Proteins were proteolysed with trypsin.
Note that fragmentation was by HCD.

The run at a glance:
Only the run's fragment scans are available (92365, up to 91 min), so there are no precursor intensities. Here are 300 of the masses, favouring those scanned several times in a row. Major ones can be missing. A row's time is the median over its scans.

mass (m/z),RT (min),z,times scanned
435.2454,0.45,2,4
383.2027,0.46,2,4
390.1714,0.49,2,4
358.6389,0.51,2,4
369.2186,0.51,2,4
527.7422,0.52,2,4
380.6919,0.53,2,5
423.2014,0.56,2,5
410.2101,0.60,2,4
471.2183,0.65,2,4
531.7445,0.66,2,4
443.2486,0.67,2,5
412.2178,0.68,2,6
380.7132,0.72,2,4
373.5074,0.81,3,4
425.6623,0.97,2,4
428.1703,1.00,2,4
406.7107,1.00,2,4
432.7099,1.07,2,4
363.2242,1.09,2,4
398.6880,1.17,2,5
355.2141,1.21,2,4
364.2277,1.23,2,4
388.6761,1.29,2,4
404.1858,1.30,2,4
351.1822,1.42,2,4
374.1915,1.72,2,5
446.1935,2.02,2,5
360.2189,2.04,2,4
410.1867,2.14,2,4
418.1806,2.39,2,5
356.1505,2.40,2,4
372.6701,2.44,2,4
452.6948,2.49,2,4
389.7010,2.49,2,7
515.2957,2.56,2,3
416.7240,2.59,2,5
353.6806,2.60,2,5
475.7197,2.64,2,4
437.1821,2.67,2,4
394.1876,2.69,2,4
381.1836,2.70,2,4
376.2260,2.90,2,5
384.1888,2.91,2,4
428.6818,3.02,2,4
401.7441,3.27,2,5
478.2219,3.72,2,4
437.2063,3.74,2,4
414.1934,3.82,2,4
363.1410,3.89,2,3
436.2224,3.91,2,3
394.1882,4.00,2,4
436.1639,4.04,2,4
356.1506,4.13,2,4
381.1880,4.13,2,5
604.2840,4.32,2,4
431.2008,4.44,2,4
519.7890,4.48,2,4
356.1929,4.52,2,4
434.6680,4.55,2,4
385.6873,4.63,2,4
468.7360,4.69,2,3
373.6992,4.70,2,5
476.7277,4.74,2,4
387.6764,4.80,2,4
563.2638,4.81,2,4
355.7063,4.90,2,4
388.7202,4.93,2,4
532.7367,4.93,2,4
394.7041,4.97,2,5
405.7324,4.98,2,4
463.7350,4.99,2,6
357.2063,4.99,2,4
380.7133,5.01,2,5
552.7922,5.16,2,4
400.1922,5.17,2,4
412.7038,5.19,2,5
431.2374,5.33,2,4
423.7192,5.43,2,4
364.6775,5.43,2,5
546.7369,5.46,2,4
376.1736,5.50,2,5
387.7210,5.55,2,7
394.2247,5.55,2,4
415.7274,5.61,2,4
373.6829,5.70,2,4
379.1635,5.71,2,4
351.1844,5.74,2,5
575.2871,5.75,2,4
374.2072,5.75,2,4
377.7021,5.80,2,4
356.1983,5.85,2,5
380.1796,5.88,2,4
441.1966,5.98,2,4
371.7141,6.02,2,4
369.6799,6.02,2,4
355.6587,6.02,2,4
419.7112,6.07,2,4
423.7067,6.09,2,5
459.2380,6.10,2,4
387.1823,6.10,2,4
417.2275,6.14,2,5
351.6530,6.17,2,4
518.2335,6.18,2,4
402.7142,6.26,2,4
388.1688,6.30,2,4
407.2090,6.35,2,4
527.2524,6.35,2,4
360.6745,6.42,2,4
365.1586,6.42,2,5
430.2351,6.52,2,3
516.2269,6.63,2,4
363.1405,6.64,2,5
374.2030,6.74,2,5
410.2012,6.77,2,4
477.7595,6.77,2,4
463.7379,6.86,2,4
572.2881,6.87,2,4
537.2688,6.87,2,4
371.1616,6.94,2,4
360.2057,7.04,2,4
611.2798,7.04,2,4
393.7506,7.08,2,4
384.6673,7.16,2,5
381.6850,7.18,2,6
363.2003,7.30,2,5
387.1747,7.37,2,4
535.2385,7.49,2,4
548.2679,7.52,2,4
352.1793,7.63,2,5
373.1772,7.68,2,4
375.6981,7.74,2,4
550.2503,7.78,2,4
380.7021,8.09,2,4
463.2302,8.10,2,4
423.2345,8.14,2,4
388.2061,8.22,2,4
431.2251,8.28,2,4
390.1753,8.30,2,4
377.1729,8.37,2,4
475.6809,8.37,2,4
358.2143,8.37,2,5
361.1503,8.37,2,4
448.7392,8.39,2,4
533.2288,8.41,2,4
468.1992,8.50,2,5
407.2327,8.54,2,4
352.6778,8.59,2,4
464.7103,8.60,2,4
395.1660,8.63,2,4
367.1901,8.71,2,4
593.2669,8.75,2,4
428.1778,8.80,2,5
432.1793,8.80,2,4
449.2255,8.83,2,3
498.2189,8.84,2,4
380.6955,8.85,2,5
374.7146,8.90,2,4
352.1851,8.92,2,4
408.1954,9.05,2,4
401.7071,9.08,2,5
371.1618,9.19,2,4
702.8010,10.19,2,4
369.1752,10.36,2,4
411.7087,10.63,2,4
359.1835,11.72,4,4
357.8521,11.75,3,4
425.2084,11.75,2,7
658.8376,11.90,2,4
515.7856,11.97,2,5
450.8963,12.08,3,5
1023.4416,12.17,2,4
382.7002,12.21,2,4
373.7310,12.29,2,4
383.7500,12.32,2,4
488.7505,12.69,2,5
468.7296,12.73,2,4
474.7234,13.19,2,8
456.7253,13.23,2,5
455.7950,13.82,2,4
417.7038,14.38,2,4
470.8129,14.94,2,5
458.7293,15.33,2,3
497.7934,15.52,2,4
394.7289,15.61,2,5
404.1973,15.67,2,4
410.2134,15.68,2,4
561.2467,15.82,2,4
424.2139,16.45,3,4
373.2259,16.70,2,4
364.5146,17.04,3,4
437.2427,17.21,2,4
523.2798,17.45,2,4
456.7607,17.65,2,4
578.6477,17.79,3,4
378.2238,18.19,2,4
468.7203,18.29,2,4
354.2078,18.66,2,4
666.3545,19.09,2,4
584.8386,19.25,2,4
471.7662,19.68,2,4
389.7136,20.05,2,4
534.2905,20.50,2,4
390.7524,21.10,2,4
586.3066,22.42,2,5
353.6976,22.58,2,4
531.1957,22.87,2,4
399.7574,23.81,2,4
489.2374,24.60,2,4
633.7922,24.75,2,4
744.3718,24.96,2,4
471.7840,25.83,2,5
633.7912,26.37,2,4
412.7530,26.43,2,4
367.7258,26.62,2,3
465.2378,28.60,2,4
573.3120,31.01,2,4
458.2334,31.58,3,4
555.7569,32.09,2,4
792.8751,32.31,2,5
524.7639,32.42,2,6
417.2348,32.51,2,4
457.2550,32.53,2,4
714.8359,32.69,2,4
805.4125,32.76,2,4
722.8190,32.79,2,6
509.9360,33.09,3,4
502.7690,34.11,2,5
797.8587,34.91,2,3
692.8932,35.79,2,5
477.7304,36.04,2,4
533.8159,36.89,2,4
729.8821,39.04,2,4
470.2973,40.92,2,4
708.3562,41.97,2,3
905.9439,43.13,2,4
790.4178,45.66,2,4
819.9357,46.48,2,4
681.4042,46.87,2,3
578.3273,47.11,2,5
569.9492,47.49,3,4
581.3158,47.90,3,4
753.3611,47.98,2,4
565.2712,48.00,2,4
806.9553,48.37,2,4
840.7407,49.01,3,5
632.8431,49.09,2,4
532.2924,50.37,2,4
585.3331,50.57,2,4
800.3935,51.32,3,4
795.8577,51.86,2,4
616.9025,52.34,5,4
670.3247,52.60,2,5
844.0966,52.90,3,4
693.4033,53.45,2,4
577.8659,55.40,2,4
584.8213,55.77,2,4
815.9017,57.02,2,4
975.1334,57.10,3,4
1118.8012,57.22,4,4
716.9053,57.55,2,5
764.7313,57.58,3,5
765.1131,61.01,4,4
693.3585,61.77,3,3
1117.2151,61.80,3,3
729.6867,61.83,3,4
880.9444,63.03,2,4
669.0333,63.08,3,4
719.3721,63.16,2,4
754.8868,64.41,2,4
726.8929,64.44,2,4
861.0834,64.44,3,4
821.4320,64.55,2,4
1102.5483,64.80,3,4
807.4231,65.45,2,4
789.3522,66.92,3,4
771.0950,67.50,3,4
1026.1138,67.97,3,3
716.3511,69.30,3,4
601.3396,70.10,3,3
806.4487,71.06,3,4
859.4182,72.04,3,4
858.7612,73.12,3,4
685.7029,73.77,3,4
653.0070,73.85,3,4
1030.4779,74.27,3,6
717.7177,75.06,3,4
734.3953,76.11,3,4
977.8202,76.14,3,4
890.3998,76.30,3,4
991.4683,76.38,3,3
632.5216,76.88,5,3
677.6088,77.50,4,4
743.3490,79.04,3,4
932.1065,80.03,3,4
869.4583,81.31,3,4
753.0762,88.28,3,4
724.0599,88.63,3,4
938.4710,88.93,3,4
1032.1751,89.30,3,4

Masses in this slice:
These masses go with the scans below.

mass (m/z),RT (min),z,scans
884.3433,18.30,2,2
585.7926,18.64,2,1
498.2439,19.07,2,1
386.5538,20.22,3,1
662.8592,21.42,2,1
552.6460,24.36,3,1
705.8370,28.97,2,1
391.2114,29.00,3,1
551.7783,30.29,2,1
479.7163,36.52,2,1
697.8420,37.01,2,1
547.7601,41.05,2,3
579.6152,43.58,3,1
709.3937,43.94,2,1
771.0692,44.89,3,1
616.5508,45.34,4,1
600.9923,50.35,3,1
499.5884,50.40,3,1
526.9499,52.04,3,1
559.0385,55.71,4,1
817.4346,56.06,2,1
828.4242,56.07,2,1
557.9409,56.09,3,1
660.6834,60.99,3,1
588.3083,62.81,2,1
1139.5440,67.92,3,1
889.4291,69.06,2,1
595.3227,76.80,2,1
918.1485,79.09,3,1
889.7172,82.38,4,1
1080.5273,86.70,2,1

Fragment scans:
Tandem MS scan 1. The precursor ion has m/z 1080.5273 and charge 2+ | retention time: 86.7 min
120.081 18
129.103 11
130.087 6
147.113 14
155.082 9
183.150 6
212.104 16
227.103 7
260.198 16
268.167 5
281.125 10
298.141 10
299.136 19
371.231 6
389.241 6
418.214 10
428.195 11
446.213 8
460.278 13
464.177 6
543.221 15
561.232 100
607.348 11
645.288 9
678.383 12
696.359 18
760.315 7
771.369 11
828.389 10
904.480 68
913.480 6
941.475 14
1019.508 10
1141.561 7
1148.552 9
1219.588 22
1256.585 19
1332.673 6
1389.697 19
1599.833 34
Fragment matches: 120.081 is Imm-F, 129.103 is y(1)-H2O, 130.087 is y(1)-NH3, 147.113 is y(1), 155.082 is b(2), 212.104 is b(3), 227.103 is internal-PE, 260.198 is y(2), 268.167 is internal-PLG, 281.125 is b(4)-H2O, 298.141 is internal-PEA, 299.136 is b(4), 371.231 is y(3)-H2O, 389.241 is y(3), 428.195 is b(5)-H2O, 460.278 is y(4), 543.221 is b(6)-H2O, 561.232 is b(6), 607.348 is y(5), 645.288 is internal-PEAFAE, 678.383 is y(6), 771.369 is b(8), 828.389 is b(9), 904.480 is y(8), 913.480 is a(10), 941.475 is b(10), 1019.508 is y(9), 1141.561 is b(12), 1148.552 is y(10), 1219.588 is y(11), 1256.585 is b(13), 1332.673 is y(12), 1389.697 is y(13), 1599.833 is y(15)
Suggested sequence: PGGSFDPLGLAEDPEAFAELK
Confidence: 0.99
Other candidates: none close

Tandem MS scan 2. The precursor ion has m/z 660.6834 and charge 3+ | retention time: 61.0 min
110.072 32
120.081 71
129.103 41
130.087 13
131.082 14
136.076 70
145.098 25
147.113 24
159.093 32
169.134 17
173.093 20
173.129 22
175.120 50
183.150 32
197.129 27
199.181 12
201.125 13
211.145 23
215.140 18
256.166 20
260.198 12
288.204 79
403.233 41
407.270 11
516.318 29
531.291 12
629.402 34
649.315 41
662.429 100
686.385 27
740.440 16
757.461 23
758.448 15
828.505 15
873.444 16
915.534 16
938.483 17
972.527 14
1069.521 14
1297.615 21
Fragment matches: 175.120 is y(1), 215.140 is a(2), 403.233 is y(3), 531.291 is y(4), 873.444 is y(7), 972.527 is y(8)
Suggested sequence: ELIAIANPGEVDQVQLDR
Confidence: 0.90
Other candidates: none close

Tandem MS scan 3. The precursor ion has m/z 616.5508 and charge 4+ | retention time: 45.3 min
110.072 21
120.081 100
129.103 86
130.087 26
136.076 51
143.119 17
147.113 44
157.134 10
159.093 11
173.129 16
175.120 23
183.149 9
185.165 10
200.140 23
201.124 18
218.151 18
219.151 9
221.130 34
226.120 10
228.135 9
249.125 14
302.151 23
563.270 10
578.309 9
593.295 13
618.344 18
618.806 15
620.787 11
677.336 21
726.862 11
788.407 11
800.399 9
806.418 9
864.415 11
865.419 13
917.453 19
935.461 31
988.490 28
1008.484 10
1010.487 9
Fragment matches: 120.081 is Imm-F, 129.103 is y(1)-H2O, 130.087 is y(1)-NH3, 136.076 is Imm-Y, 147.113 is y(1), 173.129 is a(2), 200.140 is y(2)-H2O, 201.124 is b(2), 218.151 is y(2), 563.270 is y(9) 2+, 620.787 is y(10) 2+, 677.336 is y(11) 2+, 726.862 is y(12) 2+, 800.399 is y(13) 2+, 864.415 is b(7), 1010.487 is y(16) 2+
Suggested sequence: LSDKYQEFVIDSEREQFMAK
Confidence: 0.90
Other candidates: none close

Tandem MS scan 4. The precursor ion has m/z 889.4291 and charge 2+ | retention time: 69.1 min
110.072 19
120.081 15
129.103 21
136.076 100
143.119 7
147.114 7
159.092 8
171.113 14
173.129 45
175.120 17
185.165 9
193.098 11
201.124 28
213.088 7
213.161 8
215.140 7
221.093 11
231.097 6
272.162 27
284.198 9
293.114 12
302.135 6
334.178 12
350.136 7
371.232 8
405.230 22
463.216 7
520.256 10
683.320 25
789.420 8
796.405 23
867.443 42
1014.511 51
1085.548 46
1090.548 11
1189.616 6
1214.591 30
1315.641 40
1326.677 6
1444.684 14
Fragment matches: 120.081 is Imm-F, 136.076 is Imm-Y, 143.119 is a(2), 171.113 is b(2), 175.120 is y(1), 193.098 is internal-GY-CO, 213.088 is internal-ET-H2O, 221.093 is internal-GY, 231.097 is internal-ET, 293.114 is internal-YE, 302.135 is internal-TEA, 334.178 is b(3), 350.136 is internal-GYE, 405.230 is y(3), 463.216 is b(4), 520.256 is y(4), 683.320 is y(5), 796.405 is y(6), 867.443 is y(7), 1014.511 is y(8), 1085.548 is y(9), 1214.591 is y(10), 1315.641 is y(11), 1444.684 is y(12)
Suggested sequence: LGYETEAFAIYDVMR
Confidence: 0.99
Other candidates: none close
Likely interfering peptide: TVAVIVLDGWGEAKPNEFNAIHVAETPVMDSLK, 4+, precursor 888.47. Ions: 147.114 is y(1), 201.124 is b(2), 272.162 is b(3), 371.232 is b(4), 789.420 is y(7), 1090.548 is y(10), 1189.616 is y(11), 1326.677 is y(12)

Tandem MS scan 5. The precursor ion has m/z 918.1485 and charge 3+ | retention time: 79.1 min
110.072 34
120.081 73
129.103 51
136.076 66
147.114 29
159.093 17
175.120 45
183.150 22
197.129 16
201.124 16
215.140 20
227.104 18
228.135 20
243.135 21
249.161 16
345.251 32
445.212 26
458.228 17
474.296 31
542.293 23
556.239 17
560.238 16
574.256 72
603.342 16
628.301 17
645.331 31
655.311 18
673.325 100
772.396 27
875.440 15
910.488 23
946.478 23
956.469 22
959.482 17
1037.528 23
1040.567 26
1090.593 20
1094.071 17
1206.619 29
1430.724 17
Fragment matches: 110.072 is Imm-H, 120.081 is Imm-F, 129.103 is y(1)-H2O, 136.076 is Imm-Y, 147.114 is y(1), 201.124 is internal-IS, 228.135 is internal-VAG, 556.239 is b(7)-H2O, 574.256 is b(7), 645.331 is a(8), 655.311 is b(8)-H2O, 673.325 is b(8), 910.488 is y(19) 2+, 956.469 is y(10), 1040.567 is y(21) 2+, 1206.619 is b(13), 1430.724 is b(16)-NH3
Suggested sequence: ASGN(+0.98)GSVVFISSVAGLVHLSSGSVYGATK
Confidence: 0.50
Other candidates: none close

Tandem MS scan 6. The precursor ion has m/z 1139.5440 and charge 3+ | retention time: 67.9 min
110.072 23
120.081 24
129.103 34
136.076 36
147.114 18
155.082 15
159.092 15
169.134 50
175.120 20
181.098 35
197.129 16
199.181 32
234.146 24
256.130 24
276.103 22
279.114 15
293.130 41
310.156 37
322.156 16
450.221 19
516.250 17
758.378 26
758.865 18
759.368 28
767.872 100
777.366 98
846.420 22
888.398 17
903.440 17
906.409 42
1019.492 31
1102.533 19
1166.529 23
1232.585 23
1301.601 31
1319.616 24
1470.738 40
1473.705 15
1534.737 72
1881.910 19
Fragment matches: none
Suggested sequence: none found

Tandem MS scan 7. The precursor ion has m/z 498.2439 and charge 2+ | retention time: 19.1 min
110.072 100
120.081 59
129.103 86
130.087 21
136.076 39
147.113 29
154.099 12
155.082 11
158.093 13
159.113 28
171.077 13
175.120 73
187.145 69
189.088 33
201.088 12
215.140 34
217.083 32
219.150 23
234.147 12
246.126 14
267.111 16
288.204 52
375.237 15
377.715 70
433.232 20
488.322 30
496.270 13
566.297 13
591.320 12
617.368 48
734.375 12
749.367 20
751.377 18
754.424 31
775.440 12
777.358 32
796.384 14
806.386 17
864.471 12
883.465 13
Fragment matches: 136.076 is Imm-Y, 158.093 is y(1)-NH3, 175.120 is y(1), 288.204 is y(2), 566.297 is y(4), 796.384 is y(6)
Suggested sequence: QATEYDLR
Confidence: 0.80
Other candidates: none close
Likely interfering peptide: IEHELSLR, 2+, precursor 498.78. Ions: 375.237 is y(3), 488.322 is y(4), 754.424 is y(6), 883.465 is y(7)

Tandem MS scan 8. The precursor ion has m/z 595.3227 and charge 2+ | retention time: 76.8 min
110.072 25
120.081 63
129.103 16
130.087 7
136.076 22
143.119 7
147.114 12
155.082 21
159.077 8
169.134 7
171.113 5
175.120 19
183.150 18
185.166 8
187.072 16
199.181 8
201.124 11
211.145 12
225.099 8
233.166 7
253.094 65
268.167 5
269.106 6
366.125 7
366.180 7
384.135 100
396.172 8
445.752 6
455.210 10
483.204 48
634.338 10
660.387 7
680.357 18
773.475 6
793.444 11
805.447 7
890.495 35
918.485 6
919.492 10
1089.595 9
Fragment matches: 120.081 is Imm-F, 159.077 is a(2), 175.120 is y(1), 187.072 is b(2), 445.752 is y(7) 2+, 680.357 is y(5), 793.444 is y(6), 890.495 is y(7)
Suggested sequence: DALPLFNMLR
Confidence: 0.99
Other candidates: none close

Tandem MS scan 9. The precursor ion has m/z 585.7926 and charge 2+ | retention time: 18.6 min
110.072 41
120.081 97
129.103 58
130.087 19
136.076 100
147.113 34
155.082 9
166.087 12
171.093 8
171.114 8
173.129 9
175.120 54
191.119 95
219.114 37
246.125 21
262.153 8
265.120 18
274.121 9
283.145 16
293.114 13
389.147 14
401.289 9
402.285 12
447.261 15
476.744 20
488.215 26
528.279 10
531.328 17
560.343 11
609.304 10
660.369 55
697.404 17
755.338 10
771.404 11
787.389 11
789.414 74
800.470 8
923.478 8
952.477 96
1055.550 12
Fragment matches: 120.081 is Imm-F, 136.076 is Imm-Y, 175.120 is y(1), 191.119 is a(2), 219.114 is b(2), 265.120 is internal-YE-CO, 293.114 is internal-YE, 402.285 is y(3), 476.744 is y(7) 2+, 531.328 is y(4), 660.369 is y(5), 771.404 is y(6)-H2O, 789.414 is y(6), 952.477 is y(7)
Suggested sequence: AFYEEEVKR
Confidence: 0.99
Other candidates: none close

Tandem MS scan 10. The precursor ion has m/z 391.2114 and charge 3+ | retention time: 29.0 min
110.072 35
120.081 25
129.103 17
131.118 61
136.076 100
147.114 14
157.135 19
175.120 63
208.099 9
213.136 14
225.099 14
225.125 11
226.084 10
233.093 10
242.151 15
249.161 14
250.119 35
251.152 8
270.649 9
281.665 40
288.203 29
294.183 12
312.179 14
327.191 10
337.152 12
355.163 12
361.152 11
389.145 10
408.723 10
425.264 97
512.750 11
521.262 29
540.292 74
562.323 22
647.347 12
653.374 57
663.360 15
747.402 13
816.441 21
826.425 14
Fragment matches: 110.072 is Imm-H, 136.076 is Imm-Y, 175.120 is y(1), 213.136 is y(3) 2+, 225.125 is b(2)-NH3, 242.151 is b(2), 251.152 is internal-HL, 270.649 is y(4) 2+, 288.203 is y(2), 327.191 is y(5) 2+, 408.723 is y(6) 2+, 425.264 is y(3), 521.262 is y(8)-NH3 2+, 540.292 is y(4), 653.374 is y(5), 816.441 is y(6)
Suggested sequence: LQNYLDHLR
Confidence: 0.99
Other candidates: none close

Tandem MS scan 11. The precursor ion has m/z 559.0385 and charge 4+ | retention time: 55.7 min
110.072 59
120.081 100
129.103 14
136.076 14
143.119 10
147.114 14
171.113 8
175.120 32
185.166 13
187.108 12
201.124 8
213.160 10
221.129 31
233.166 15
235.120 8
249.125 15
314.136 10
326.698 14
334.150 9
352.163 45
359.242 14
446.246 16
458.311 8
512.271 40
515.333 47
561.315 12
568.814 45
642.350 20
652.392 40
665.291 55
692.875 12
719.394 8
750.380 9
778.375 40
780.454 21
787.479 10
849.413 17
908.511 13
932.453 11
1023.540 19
Fragment matches: 110.072 is Imm-H, 120.081 is Imm-F, 143.119 is internal-VA-CO, 171.113 is internal-VA, 175.120 is y(1), 187.108 is a(2), 221.129 is internal-TF-CO, 235.120 is internal-HP, 249.125 is internal-TF, 314.136 is internal-PTD, 326.698 is y(6) 2+, 334.150 is b(3)-H2O, 352.163 is b(3), 359.242 is y(3), 446.246 is y(8)-NH3 2+, 458.311 is y(4), 512.271 is y(9) 2+, 515.333 is y(5), 568.814 is y(10) 2+, 642.350 is y(11) 2+, 652.392 is y(6), 665.291 is b(6), 692.875 is y(12) 2+, 719.394 is y(13)-H2O 2+, 750.380 is a(7), 778.375 is b(7), 780.454 is y(7), 849.413 is b(8), 908.511 is y(8), 932.453 is b(9)-H2O, 1023.540 is y(9)
Suggested sequence: DVHPTDIATFLDQQHGVAIR
Confidence: 0.99
Other candidates: none close

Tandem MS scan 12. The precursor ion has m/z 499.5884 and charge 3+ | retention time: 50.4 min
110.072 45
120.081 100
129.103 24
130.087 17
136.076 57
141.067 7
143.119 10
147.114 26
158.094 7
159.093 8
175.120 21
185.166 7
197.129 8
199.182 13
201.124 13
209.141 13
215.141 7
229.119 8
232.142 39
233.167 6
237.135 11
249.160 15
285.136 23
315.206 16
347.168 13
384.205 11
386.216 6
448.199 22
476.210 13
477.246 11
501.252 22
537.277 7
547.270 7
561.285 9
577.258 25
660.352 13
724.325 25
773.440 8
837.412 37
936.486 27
Fragment matches: 110.072 is Imm-H, 120.081 is Imm-F, 136.076 is Imm-Y, 158.094 is y(1)-NH3, 175.120 is y(1), 209.141 is internal-HV-CO, 232.142 is y(2), 237.135 is internal-HV, 249.160 is a(2), 285.136 is internal-FH, 347.168 is y(3), 384.205 is internal-FHV, 448.199 is internal-YFH, 476.210 is y(4), 537.277 is y(9) 2+, 547.270 is internal-YFHV, 561.285 is b(4), 577.258 is y(5), 660.352 is b(5), 724.325 is y(6), 773.440 is b(6), 837.412 is y(7), 936.486 is y(8)
Suggested sequence: IYFHVLFTEDGR
Confidence: 0.99
Other candidates: none close

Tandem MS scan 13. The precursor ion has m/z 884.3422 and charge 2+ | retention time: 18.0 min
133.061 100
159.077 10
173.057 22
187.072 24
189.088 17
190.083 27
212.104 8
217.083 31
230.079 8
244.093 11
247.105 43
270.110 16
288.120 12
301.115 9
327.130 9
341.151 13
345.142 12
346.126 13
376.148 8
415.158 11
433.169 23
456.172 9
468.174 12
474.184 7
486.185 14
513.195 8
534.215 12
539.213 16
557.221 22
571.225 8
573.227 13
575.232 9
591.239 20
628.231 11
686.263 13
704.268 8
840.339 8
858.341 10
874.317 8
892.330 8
Fragment matches: 133.061 is y(1), 159.077 is internal-GT, 173.057 is y(2)-NH3, 187.072 is internal-EG, 189.088 is a(2), 190.083 is y(2), 217.083 is b(2), 230.079 is y(3)-NH3, 244.093 is internal-AGD, 247.105 is y(3), 270.110 is internal-EGT-H2O, 288.120 is internal-EGT, 301.115 is internal-GEGG, 345.142 is internal-TAGD, 346.126 is b(3), 376.148 is y(4), 415.158 is y(5)-H2O, 433.169 is y(5), 486.185 is b(5)-H2O, 534.215 is y(6), 557.221 is b(6)-H2O, 573.227 is y(7)-H2O, 575.232 is b(6), 591.239 is y(7), 686.263 is b(7)-H2O, 874.317 is y(10)-H2O, 892.330 is y(10)
Suggested sequence: SEEGTAETAGDEGTGEGGN
Confidence: 0.99
Other candidates: none close

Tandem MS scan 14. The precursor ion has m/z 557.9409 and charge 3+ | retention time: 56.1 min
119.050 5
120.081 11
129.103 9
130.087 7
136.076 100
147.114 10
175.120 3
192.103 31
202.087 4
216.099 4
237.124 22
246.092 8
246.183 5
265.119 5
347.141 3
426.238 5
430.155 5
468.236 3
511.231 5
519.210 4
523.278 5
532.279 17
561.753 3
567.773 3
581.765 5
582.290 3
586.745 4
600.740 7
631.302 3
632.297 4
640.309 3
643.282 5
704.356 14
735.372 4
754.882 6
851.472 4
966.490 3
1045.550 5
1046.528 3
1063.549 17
Fragment matches: none
Suggested sequence: unknown

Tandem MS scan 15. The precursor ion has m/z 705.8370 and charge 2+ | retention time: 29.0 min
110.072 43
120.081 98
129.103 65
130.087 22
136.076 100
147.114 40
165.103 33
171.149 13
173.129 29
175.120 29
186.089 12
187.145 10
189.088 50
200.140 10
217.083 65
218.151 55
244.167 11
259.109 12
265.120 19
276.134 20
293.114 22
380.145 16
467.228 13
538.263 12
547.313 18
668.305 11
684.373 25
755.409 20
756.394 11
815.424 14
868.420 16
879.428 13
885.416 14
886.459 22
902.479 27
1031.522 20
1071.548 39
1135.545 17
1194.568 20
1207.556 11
Fragment matches: 120.081 is Imm-F, 175.120 is y(1), 259.109 is b(2)-NH3, 276.134 is b(2), 467.228 is y(8)-NH3 2+, 815.424 is y(7)-CH4SO, 879.428 is y(7), 886.459 is y(8)-CH4SO, 1071.548 is y(10)-CH4SO, 1135.545 is y(10)
Suggested sequence: FQGQATDVELM(+15.99)R
Confidence: 0.65
Other candidates: FQGQATDVEIM(+15.99)R - 0.25

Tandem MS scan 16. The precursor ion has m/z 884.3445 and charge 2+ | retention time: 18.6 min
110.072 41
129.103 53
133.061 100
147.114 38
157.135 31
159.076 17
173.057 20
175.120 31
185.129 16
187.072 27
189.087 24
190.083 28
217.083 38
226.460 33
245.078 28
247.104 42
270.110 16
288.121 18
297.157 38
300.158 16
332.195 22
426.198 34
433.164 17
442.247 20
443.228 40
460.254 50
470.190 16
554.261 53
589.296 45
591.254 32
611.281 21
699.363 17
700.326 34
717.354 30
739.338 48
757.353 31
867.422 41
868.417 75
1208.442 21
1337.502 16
Same precursor as scan 13. The peaks in common include that scan's b(2), y(1), y(2), y(3) and y(5).
Fragment matches: 133.061 is y(1), 173.057 is y(2)-NH3, 189.087 is a(2), 190.083 is y(2), 217.083 is b(2), 247.104 is y(3), 270.110 is internal-EGT-H2O, 288.121 is internal-EGT, 433.164 is y(5)
Suggested sequence: SEEGTAETAGDEGTGEGGN
Confidence: 0.90
Other candidates: none close

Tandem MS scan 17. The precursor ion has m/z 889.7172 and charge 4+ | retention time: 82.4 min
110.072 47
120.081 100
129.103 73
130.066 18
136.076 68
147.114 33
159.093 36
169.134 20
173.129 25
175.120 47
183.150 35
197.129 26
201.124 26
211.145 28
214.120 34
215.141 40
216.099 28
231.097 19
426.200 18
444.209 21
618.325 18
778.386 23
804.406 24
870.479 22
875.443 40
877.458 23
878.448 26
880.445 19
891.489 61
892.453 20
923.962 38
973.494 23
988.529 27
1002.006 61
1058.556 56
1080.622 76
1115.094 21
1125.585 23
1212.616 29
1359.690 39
Fragment matches: 110.072 is Imm-H, 175.120 is y(1), 778.386 is b(8), 870.479 is y(9), 877.458 is b(9), 1080.622 is y(11)
Suggested sequence: HAGDLGNIVANAEGVAETTIVDSQIPLTGPNAVVGR
Confidence: 0.60
Other candidates: none close

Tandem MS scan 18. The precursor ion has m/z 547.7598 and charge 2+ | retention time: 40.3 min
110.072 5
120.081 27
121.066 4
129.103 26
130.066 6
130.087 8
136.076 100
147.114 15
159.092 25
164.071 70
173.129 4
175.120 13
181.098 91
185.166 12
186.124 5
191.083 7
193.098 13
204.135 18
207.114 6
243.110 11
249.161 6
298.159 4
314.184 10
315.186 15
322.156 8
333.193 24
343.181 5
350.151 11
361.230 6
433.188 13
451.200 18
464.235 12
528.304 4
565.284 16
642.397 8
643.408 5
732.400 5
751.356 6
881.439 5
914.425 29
Fragment matches: none
Suggested sequence: none found

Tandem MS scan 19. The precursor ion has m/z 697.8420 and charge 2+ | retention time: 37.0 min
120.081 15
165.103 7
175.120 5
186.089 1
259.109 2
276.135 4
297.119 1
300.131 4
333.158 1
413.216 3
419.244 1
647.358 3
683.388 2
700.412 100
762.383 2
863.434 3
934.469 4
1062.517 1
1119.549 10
Fragment matches: 120.081 is Imm-F, 175.120 is y(1), 259.109 is b(2)-NH3, 276.135 is b(2), 333.158 is b(3), 419.244 is y(3), 647.358 is y(5), 762.383 is y(6), 863.434 is y(7), 934.469 is y(8), 1062.517 is y(9), 1119.549 is y(10)
Suggested sequence: FQGQATDVELMR
Confidence: 0.70
Other candidates: FQGQATDVEIMR - 0.30

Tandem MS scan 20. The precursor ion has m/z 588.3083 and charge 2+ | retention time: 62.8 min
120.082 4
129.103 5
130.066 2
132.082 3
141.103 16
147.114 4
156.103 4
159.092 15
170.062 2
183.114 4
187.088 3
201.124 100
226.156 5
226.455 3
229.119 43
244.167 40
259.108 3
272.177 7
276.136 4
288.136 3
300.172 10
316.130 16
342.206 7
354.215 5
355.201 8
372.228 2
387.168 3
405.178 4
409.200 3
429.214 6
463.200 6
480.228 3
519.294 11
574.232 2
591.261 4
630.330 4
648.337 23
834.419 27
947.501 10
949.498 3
Fragment matches: 120.082 is Imm-F, 129.103 is y(1)-H2O, 147.114 is y(1), 159.092 is Imm-W, 201.124 is a(2), 226.156 is y(2)-H2O, 229.119 is b(2), 244.167 is y(2), 272.177 is internal-LW-CO, 276.136 is internal-FQ, 288.136 is internal-WE-CO, 300.172 is internal-LW, 316.130 is internal-WE, 342.206 is b(3), 354.215 is y(3)-H2O, 355.201 is y(3)-NH3, 372.228 is y(3), 387.168 is internal-EFQ-H2O, 405.178 is internal-EFQ, 409.200 is y(6)-NH3 2+, 429.214 is internal-LWE, 463.200 is internal-WEF, 519.294 is y(4), 591.261 is internal-WEFQ, 630.330 is y(5)-H2O, 648.337 is y(5), 834.419 is y(6), 947.501 is y(7)
Suggested sequence: DILWEFQPK
Confidence: 0.99
Other candidates: none close

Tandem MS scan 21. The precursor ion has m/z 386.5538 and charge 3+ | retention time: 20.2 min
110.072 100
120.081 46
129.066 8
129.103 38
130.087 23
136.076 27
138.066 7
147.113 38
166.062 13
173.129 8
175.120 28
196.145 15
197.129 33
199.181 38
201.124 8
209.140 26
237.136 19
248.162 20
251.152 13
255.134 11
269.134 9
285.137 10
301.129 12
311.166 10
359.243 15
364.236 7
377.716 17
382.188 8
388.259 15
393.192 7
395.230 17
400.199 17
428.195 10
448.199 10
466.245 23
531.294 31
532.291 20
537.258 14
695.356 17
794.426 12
Fragment matches: 110.072 is Imm-H, 120.081 is Imm-F, 129.103 is y(1)-H2O, 130.087 is y(1)-NH3, 136.076 is Imm-Y, 147.113 is y(1), 199.181 is a(2), 209.140 is internal-HV-CO, 237.136 is internal-HV, 248.162 is y(2), 251.152 is internal-IH, 285.137 is internal-HF, 301.129 is internal-YH, 311.166 is y(7) 3+, 364.236 is b(3), 395.230 is y(3), 400.199 is internal-HVY, 448.199 is internal-YHF, 466.245 is y(7) 2+, 532.291 is y(4), 537.258 is internal-HVYH, 695.356 is y(5), 794.426 is y(6)
Suggested sequence: LIHVYHFTK
Confidence: 0.99
Other candidates: none close

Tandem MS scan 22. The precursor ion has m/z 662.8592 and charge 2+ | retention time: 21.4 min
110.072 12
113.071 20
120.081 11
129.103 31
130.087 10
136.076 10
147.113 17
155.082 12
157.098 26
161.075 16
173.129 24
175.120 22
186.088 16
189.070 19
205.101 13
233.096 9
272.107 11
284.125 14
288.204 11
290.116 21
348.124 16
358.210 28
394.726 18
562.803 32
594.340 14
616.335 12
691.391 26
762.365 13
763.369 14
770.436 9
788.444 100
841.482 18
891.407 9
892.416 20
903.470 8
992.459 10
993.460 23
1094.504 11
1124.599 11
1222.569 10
Fragment matches: 129.103 is y(1)-H2O, 130.087 is y(1)-NH3, 147.113 is y(1), 173.129 is a(2), 284.125 is internal-PGE, 562.803 is y(11) 2+, 616.335 is y(6), 841.482 is y(8), 1124.599 is y(11)
Suggested sequence: SIPGEPKPLDGSK
Confidence: 0.90
Other candidates: none close
Likely interfering peptide: GMTMDPPGPHGVK, 2+, precursor 662.31. Ions: 189.070 is b(2), 290.116 is b(3), 594.340 is y(6), 691.391 is y(7), 788.444 is y(8), 903.470 is y(9)

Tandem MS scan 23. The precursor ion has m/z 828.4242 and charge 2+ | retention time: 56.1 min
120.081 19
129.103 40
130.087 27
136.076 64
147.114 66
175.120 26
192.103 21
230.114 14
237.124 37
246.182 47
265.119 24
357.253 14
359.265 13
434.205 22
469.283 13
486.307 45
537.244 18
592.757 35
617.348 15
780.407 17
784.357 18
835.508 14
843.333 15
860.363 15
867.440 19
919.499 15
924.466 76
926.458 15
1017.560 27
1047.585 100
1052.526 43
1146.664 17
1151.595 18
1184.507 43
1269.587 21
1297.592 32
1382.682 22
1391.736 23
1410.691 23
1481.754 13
Fragment matches: 129.103 is y(1)-H2O, 130.087 is y(1)-NH3, 136.076 is Imm-Y, 147.114 is y(1), 237.124 is a(2), 246.182 is y(2), 265.119 is b(2), 359.265 is y(3), 469.283 is internal-NQII, 843.333 is b(8), 1047.585 is y(9), 1146.664 is y(10), 1184.507 is b(11), 1297.592 is b(12), 1391.736 is y(13)
Suggested sequence: YTGGMVPDVNQIIVK plus a sodium ion in place of a proton (+21.982 Da), site not determined
Confidence: 0.90
Other candidates: none close

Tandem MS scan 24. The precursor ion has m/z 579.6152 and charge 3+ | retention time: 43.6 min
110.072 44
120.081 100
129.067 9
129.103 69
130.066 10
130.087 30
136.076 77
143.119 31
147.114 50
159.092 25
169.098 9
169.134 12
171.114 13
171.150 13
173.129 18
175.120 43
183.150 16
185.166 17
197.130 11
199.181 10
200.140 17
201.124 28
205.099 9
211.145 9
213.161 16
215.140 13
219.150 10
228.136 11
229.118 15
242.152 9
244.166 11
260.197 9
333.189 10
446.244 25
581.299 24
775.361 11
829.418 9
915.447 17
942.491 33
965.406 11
Fragment matches: 110.072 is Imm-H, 120.081 is Imm-F, 129.067 is b(2), 129.103 is y(1)-H2O, 130.087 is y(1)-NH3, 136.076 is Imm-Y, 143.119 is internal-GI-CO, 147.114 is y(1), 169.098 is internal-AP, 169.134 is internal-PV-CO, 171.114 is internal-GI, 197.130 is internal-PV, 205.099 is internal-GF, 228.136 is internal-GIG, 242.152 is b(3), 446.244 is b(5), 942.491 is y(8)
Suggested sequence: AGIGFMM(+15.99)APVYHPAMK
Confidence: 0.50
Other candidates: AGIGFM(+15.99)MAPVYHPAMK - 0.40

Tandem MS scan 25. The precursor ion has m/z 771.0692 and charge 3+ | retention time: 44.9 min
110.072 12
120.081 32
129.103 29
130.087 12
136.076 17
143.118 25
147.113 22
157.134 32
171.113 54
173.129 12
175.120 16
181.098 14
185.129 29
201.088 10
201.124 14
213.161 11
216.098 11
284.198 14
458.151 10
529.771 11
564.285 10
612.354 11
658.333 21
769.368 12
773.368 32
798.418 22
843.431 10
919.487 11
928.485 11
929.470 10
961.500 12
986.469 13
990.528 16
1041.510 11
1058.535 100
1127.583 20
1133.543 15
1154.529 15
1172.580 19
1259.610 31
Fragment matches: 110.072 is Imm-H, 157.134 is a(2), 175.120 is y(1), 185.129 is b(2), 843.431 is y(16) 2+, 919.487 is y(9), 928.485 is y(18) 2+, 990.528 is y(10), 1127.583 is y(11)
Suggested sequence: ALAEAGLTTENIHAVEVVGSSSR
Confidence: 0.90
Other candidates: none close

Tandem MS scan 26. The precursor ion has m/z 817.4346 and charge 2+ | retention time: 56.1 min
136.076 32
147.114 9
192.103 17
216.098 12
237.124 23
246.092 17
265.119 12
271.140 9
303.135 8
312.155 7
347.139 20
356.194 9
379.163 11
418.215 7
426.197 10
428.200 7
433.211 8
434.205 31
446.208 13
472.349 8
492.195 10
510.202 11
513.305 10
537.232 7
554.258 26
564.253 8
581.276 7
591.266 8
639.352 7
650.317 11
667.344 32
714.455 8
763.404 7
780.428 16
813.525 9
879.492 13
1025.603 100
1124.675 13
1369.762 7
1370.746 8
Relative to scan 23, this peptide measures about 21.98 Da lighter. Recurring here: scan 23's b(2) and y(1). Shifted by that mass: that scan's y(9) to 1025.603, y(10) to 1124.675, y(13) to 1369.762.
Fragment matches: 136.076 is Imm-Y, 147.114 is y(1), 216.098 is internal-TGG, 237.124 is a(2), 246.092 is internal-GGM, 265.119 is b(2), 312.155 is internal-VPD, 347.139 is internal-TGGM, 356.194 is internal-NQI, 379.163 is b(4), 426.197 is internal-PDVN, 472.349 is y(4), 492.195 is b(5)-H2O, 510.202 is b(5), 513.305 is y(9) 2+, 554.258 is internal-PDVNQ, 591.266 is b(6)-H2O, 667.344 is internal-PDVNQI, 714.455 is y(6), 813.525 is y(7), 1025.603 is y(9), 1124.675 is y(10), 1369.762 is y(13)
Suggested sequence: YTGGMVPDVNQIIVK
Confidence: 0.99
Other candidates: none close

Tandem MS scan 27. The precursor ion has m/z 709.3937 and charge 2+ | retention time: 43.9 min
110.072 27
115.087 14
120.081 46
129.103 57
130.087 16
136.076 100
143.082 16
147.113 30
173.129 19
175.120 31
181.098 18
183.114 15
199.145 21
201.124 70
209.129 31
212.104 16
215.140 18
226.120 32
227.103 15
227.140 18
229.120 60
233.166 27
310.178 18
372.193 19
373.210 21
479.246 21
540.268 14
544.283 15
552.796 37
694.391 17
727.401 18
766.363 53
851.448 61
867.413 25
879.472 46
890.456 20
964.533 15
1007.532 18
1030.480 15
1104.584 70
Fragment matches: 136.076 is Imm-Y, 173.129 is a(2), 175.120 is y(1), 183.114 is b(2)-H2O, 201.124 is b(2), 544.283 is y(10)-NH3 2+, 552.796 is y(10) 2+, 694.391 is y(6), 879.472 is y(8), 1007.532 is y(9), 1104.584 is y(10)
Suggested sequence: LSIPQNASYGIVR
Confidence: 0.99
Other candidates: none close

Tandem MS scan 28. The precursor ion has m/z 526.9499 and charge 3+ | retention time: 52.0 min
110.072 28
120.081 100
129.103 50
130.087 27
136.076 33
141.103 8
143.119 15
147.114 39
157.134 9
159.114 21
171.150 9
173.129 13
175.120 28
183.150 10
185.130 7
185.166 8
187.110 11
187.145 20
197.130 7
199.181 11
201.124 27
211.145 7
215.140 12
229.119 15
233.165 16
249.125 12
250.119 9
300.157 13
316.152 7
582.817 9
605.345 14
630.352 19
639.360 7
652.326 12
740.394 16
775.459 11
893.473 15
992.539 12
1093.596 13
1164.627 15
Fragment matches: 129.103 is y(1)-H2O, 130.087 is y(1)-NH3, 147.114 is y(1), 159.114 is a(2), 187.110 is b(2), 300.157 is internal-DIA, 316.152 is internal-SDI, 582.817 is y(11) 2+, 630.352 is y(12)-H2O 2+, 639.360 is y(12) 2+, 652.326 is y(6), 740.394 is y(14) 2+, 893.473 is y(8), 992.539 is y(9), 1093.596 is y(10), 1164.627 is y(11)
Suggested sequence: VSDIATVLQPGDTLK plus a sodium ion in place of a proton (+21.982 Da), site not determined
Confidence: 0.90
Other candidates: none close

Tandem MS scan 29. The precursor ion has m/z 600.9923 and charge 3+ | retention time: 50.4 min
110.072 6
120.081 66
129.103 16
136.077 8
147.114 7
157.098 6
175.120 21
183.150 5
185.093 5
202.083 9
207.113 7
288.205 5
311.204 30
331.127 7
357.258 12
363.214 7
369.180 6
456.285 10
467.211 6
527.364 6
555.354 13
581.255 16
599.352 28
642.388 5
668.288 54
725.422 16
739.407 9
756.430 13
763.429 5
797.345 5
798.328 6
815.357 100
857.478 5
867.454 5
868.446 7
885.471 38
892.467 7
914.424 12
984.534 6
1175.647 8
Fragment matches: 110.072 is Imm-H, 129.103 is a(2), 147.114 is y(1), 157.098 is b(2), 363.214 is y(7) 2+, 725.422 is y(7), 763.429 is b(7), 892.467 is b(8)
Suggested sequence: GVLHWVAEPSPGVDPLK
Confidence: 0.90
Other candidates: none close

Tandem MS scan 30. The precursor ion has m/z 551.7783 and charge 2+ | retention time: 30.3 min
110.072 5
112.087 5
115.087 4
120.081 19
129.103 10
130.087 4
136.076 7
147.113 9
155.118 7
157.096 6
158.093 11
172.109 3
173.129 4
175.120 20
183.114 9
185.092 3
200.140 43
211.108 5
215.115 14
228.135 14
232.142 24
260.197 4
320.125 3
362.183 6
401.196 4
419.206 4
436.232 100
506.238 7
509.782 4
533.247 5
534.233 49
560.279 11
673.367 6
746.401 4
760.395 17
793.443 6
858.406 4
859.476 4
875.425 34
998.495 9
Fragment matches: 112.087 is Imm-R-NH3, 158.093 is y(1)-NH3, 175.120 is y(1), 200.140 is a(2), 211.108 is b(2)-NH3, 215.115 is y(2)-NH3, 228.135 is b(2), 232.142 is y(2), 560.279 is y(5), 673.367 is y(6), 760.395 is y(7), 858.406 is y(8)-NH3, 875.425 is y(8)
Suggested sequence: NLDSLNVDGR
Confidence: 0.99
Other candidates: none close

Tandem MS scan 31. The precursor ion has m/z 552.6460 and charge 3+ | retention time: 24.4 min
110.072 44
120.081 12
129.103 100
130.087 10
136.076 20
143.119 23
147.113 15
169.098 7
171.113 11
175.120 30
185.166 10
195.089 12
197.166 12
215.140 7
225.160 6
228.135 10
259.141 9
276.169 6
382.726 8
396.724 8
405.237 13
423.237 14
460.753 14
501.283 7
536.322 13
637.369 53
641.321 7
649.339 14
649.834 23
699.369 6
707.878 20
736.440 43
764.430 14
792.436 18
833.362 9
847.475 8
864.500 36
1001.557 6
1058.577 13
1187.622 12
Fragment matches: 110.072 is Imm-H, 120.081 is Imm-F, 175.120 is y(1), 195.089 is internal-GH, 215.140 is internal-TL, 225.160 is b(2)-NH3, 228.135 is internal-VQ, 259.141 is y(2)-NH3, 276.169 is y(2), 396.724 is b(7) 2+, 423.237 is y(3), 460.753 is b(8) 2+, 501.283 is y(8) 2+, 536.322 is y(4), 637.369 is y(5), 649.339 is y(11)-H2O 2+, 649.834 is y(11)-NH3 2+, 699.369 is y(12)-NH3 2+, 707.878 is y(12) 2+, 736.440 is y(6), 792.436 is b(7), 847.475 is y(7)-NH3, 864.500 is y(7), 1001.557 is y(8), 1058.577 is y(9), 1187.622 is y(10)
Suggested sequence: KLVQEGHQVTLFTR
Confidence: 0.99
Other candidates: none close

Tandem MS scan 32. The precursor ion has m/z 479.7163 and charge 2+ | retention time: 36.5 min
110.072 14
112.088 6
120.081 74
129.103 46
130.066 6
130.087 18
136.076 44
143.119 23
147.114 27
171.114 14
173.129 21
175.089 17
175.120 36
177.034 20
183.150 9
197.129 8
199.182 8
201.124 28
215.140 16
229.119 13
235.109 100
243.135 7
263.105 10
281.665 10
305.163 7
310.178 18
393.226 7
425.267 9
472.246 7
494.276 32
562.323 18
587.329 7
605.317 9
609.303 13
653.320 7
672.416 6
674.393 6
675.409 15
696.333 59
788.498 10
Fragment matches: 112.088 is Imm-R-NH3, 120.081 is Imm-F, 175.120 is y(1), 235.109 is a(2), 263.105 is b(2), 305.163 is y(2)-NH3, 393.226 is y(3), 494.276 is y(4), 609.303 is y(5), 696.333 is y(6)
Suggested sequence: DFSDTAFR
Confidence: 0.90
Other candidates: none close

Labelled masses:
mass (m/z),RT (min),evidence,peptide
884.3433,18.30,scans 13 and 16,SEEGTAETAGDEGTGEGGN
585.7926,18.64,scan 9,AFYEEEVKR
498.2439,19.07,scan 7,QATEYDLR (uncertain)
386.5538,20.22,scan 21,LIHVYHFTK
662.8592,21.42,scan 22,SIPGEPKPLDGSK
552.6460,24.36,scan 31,KLVQEGHQVTLFTR
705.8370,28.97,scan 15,FQGQATDVELM(+15.99)R (I or L uncertain)
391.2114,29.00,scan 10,LQNYLDHLR
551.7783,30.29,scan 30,NLDSLNVDGR
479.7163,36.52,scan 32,DFSDTAFR
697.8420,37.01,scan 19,FQGQATDVELMR (I or L uncertain)
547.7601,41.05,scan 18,unknown
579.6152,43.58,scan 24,AGIGFMM(+15.99)APVYHPAMK (site uncertain)
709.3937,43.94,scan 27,LSIPQNASYGIVR
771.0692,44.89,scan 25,ALAEAGLTTENIHAVEVVGSSSR
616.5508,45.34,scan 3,LSDKYQEFVIDSEREQFMAK
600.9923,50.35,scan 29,GVLHWVAEPSPGVDPLK
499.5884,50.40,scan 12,IYFHVLFTEDGR
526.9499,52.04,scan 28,"VSDIATVLQPGDTLK and a sodium ion in place of a proton (+21.982 Da), position not fixed by the fragments"
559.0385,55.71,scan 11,DVHPTDIATFLDQQHGVAIR
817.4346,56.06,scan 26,YTGGMVPDVNQIIVK
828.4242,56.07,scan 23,YTGGMVPDVNQIIVK with a sodium ion in place of a proton (+21.982 Da); the site is not settled
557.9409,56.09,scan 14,unknown
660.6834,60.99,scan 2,ELIAIANPGEVDQVQLDR
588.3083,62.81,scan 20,DILWEFQPK
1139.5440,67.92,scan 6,unknown
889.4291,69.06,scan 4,LGYETEAFAIYDVMR
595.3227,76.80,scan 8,DALPLFNMLR
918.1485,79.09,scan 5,ASGN(+0.98)GSVVFISSVAGLVHLSSGSVYGATK (uncertain)
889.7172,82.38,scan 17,HAGDLGNIVANAEGVAETTIVDSQIPLTGPNAVVGR (uncertain)
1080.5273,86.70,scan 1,PGGSFDPLGLAEDPEAFAELK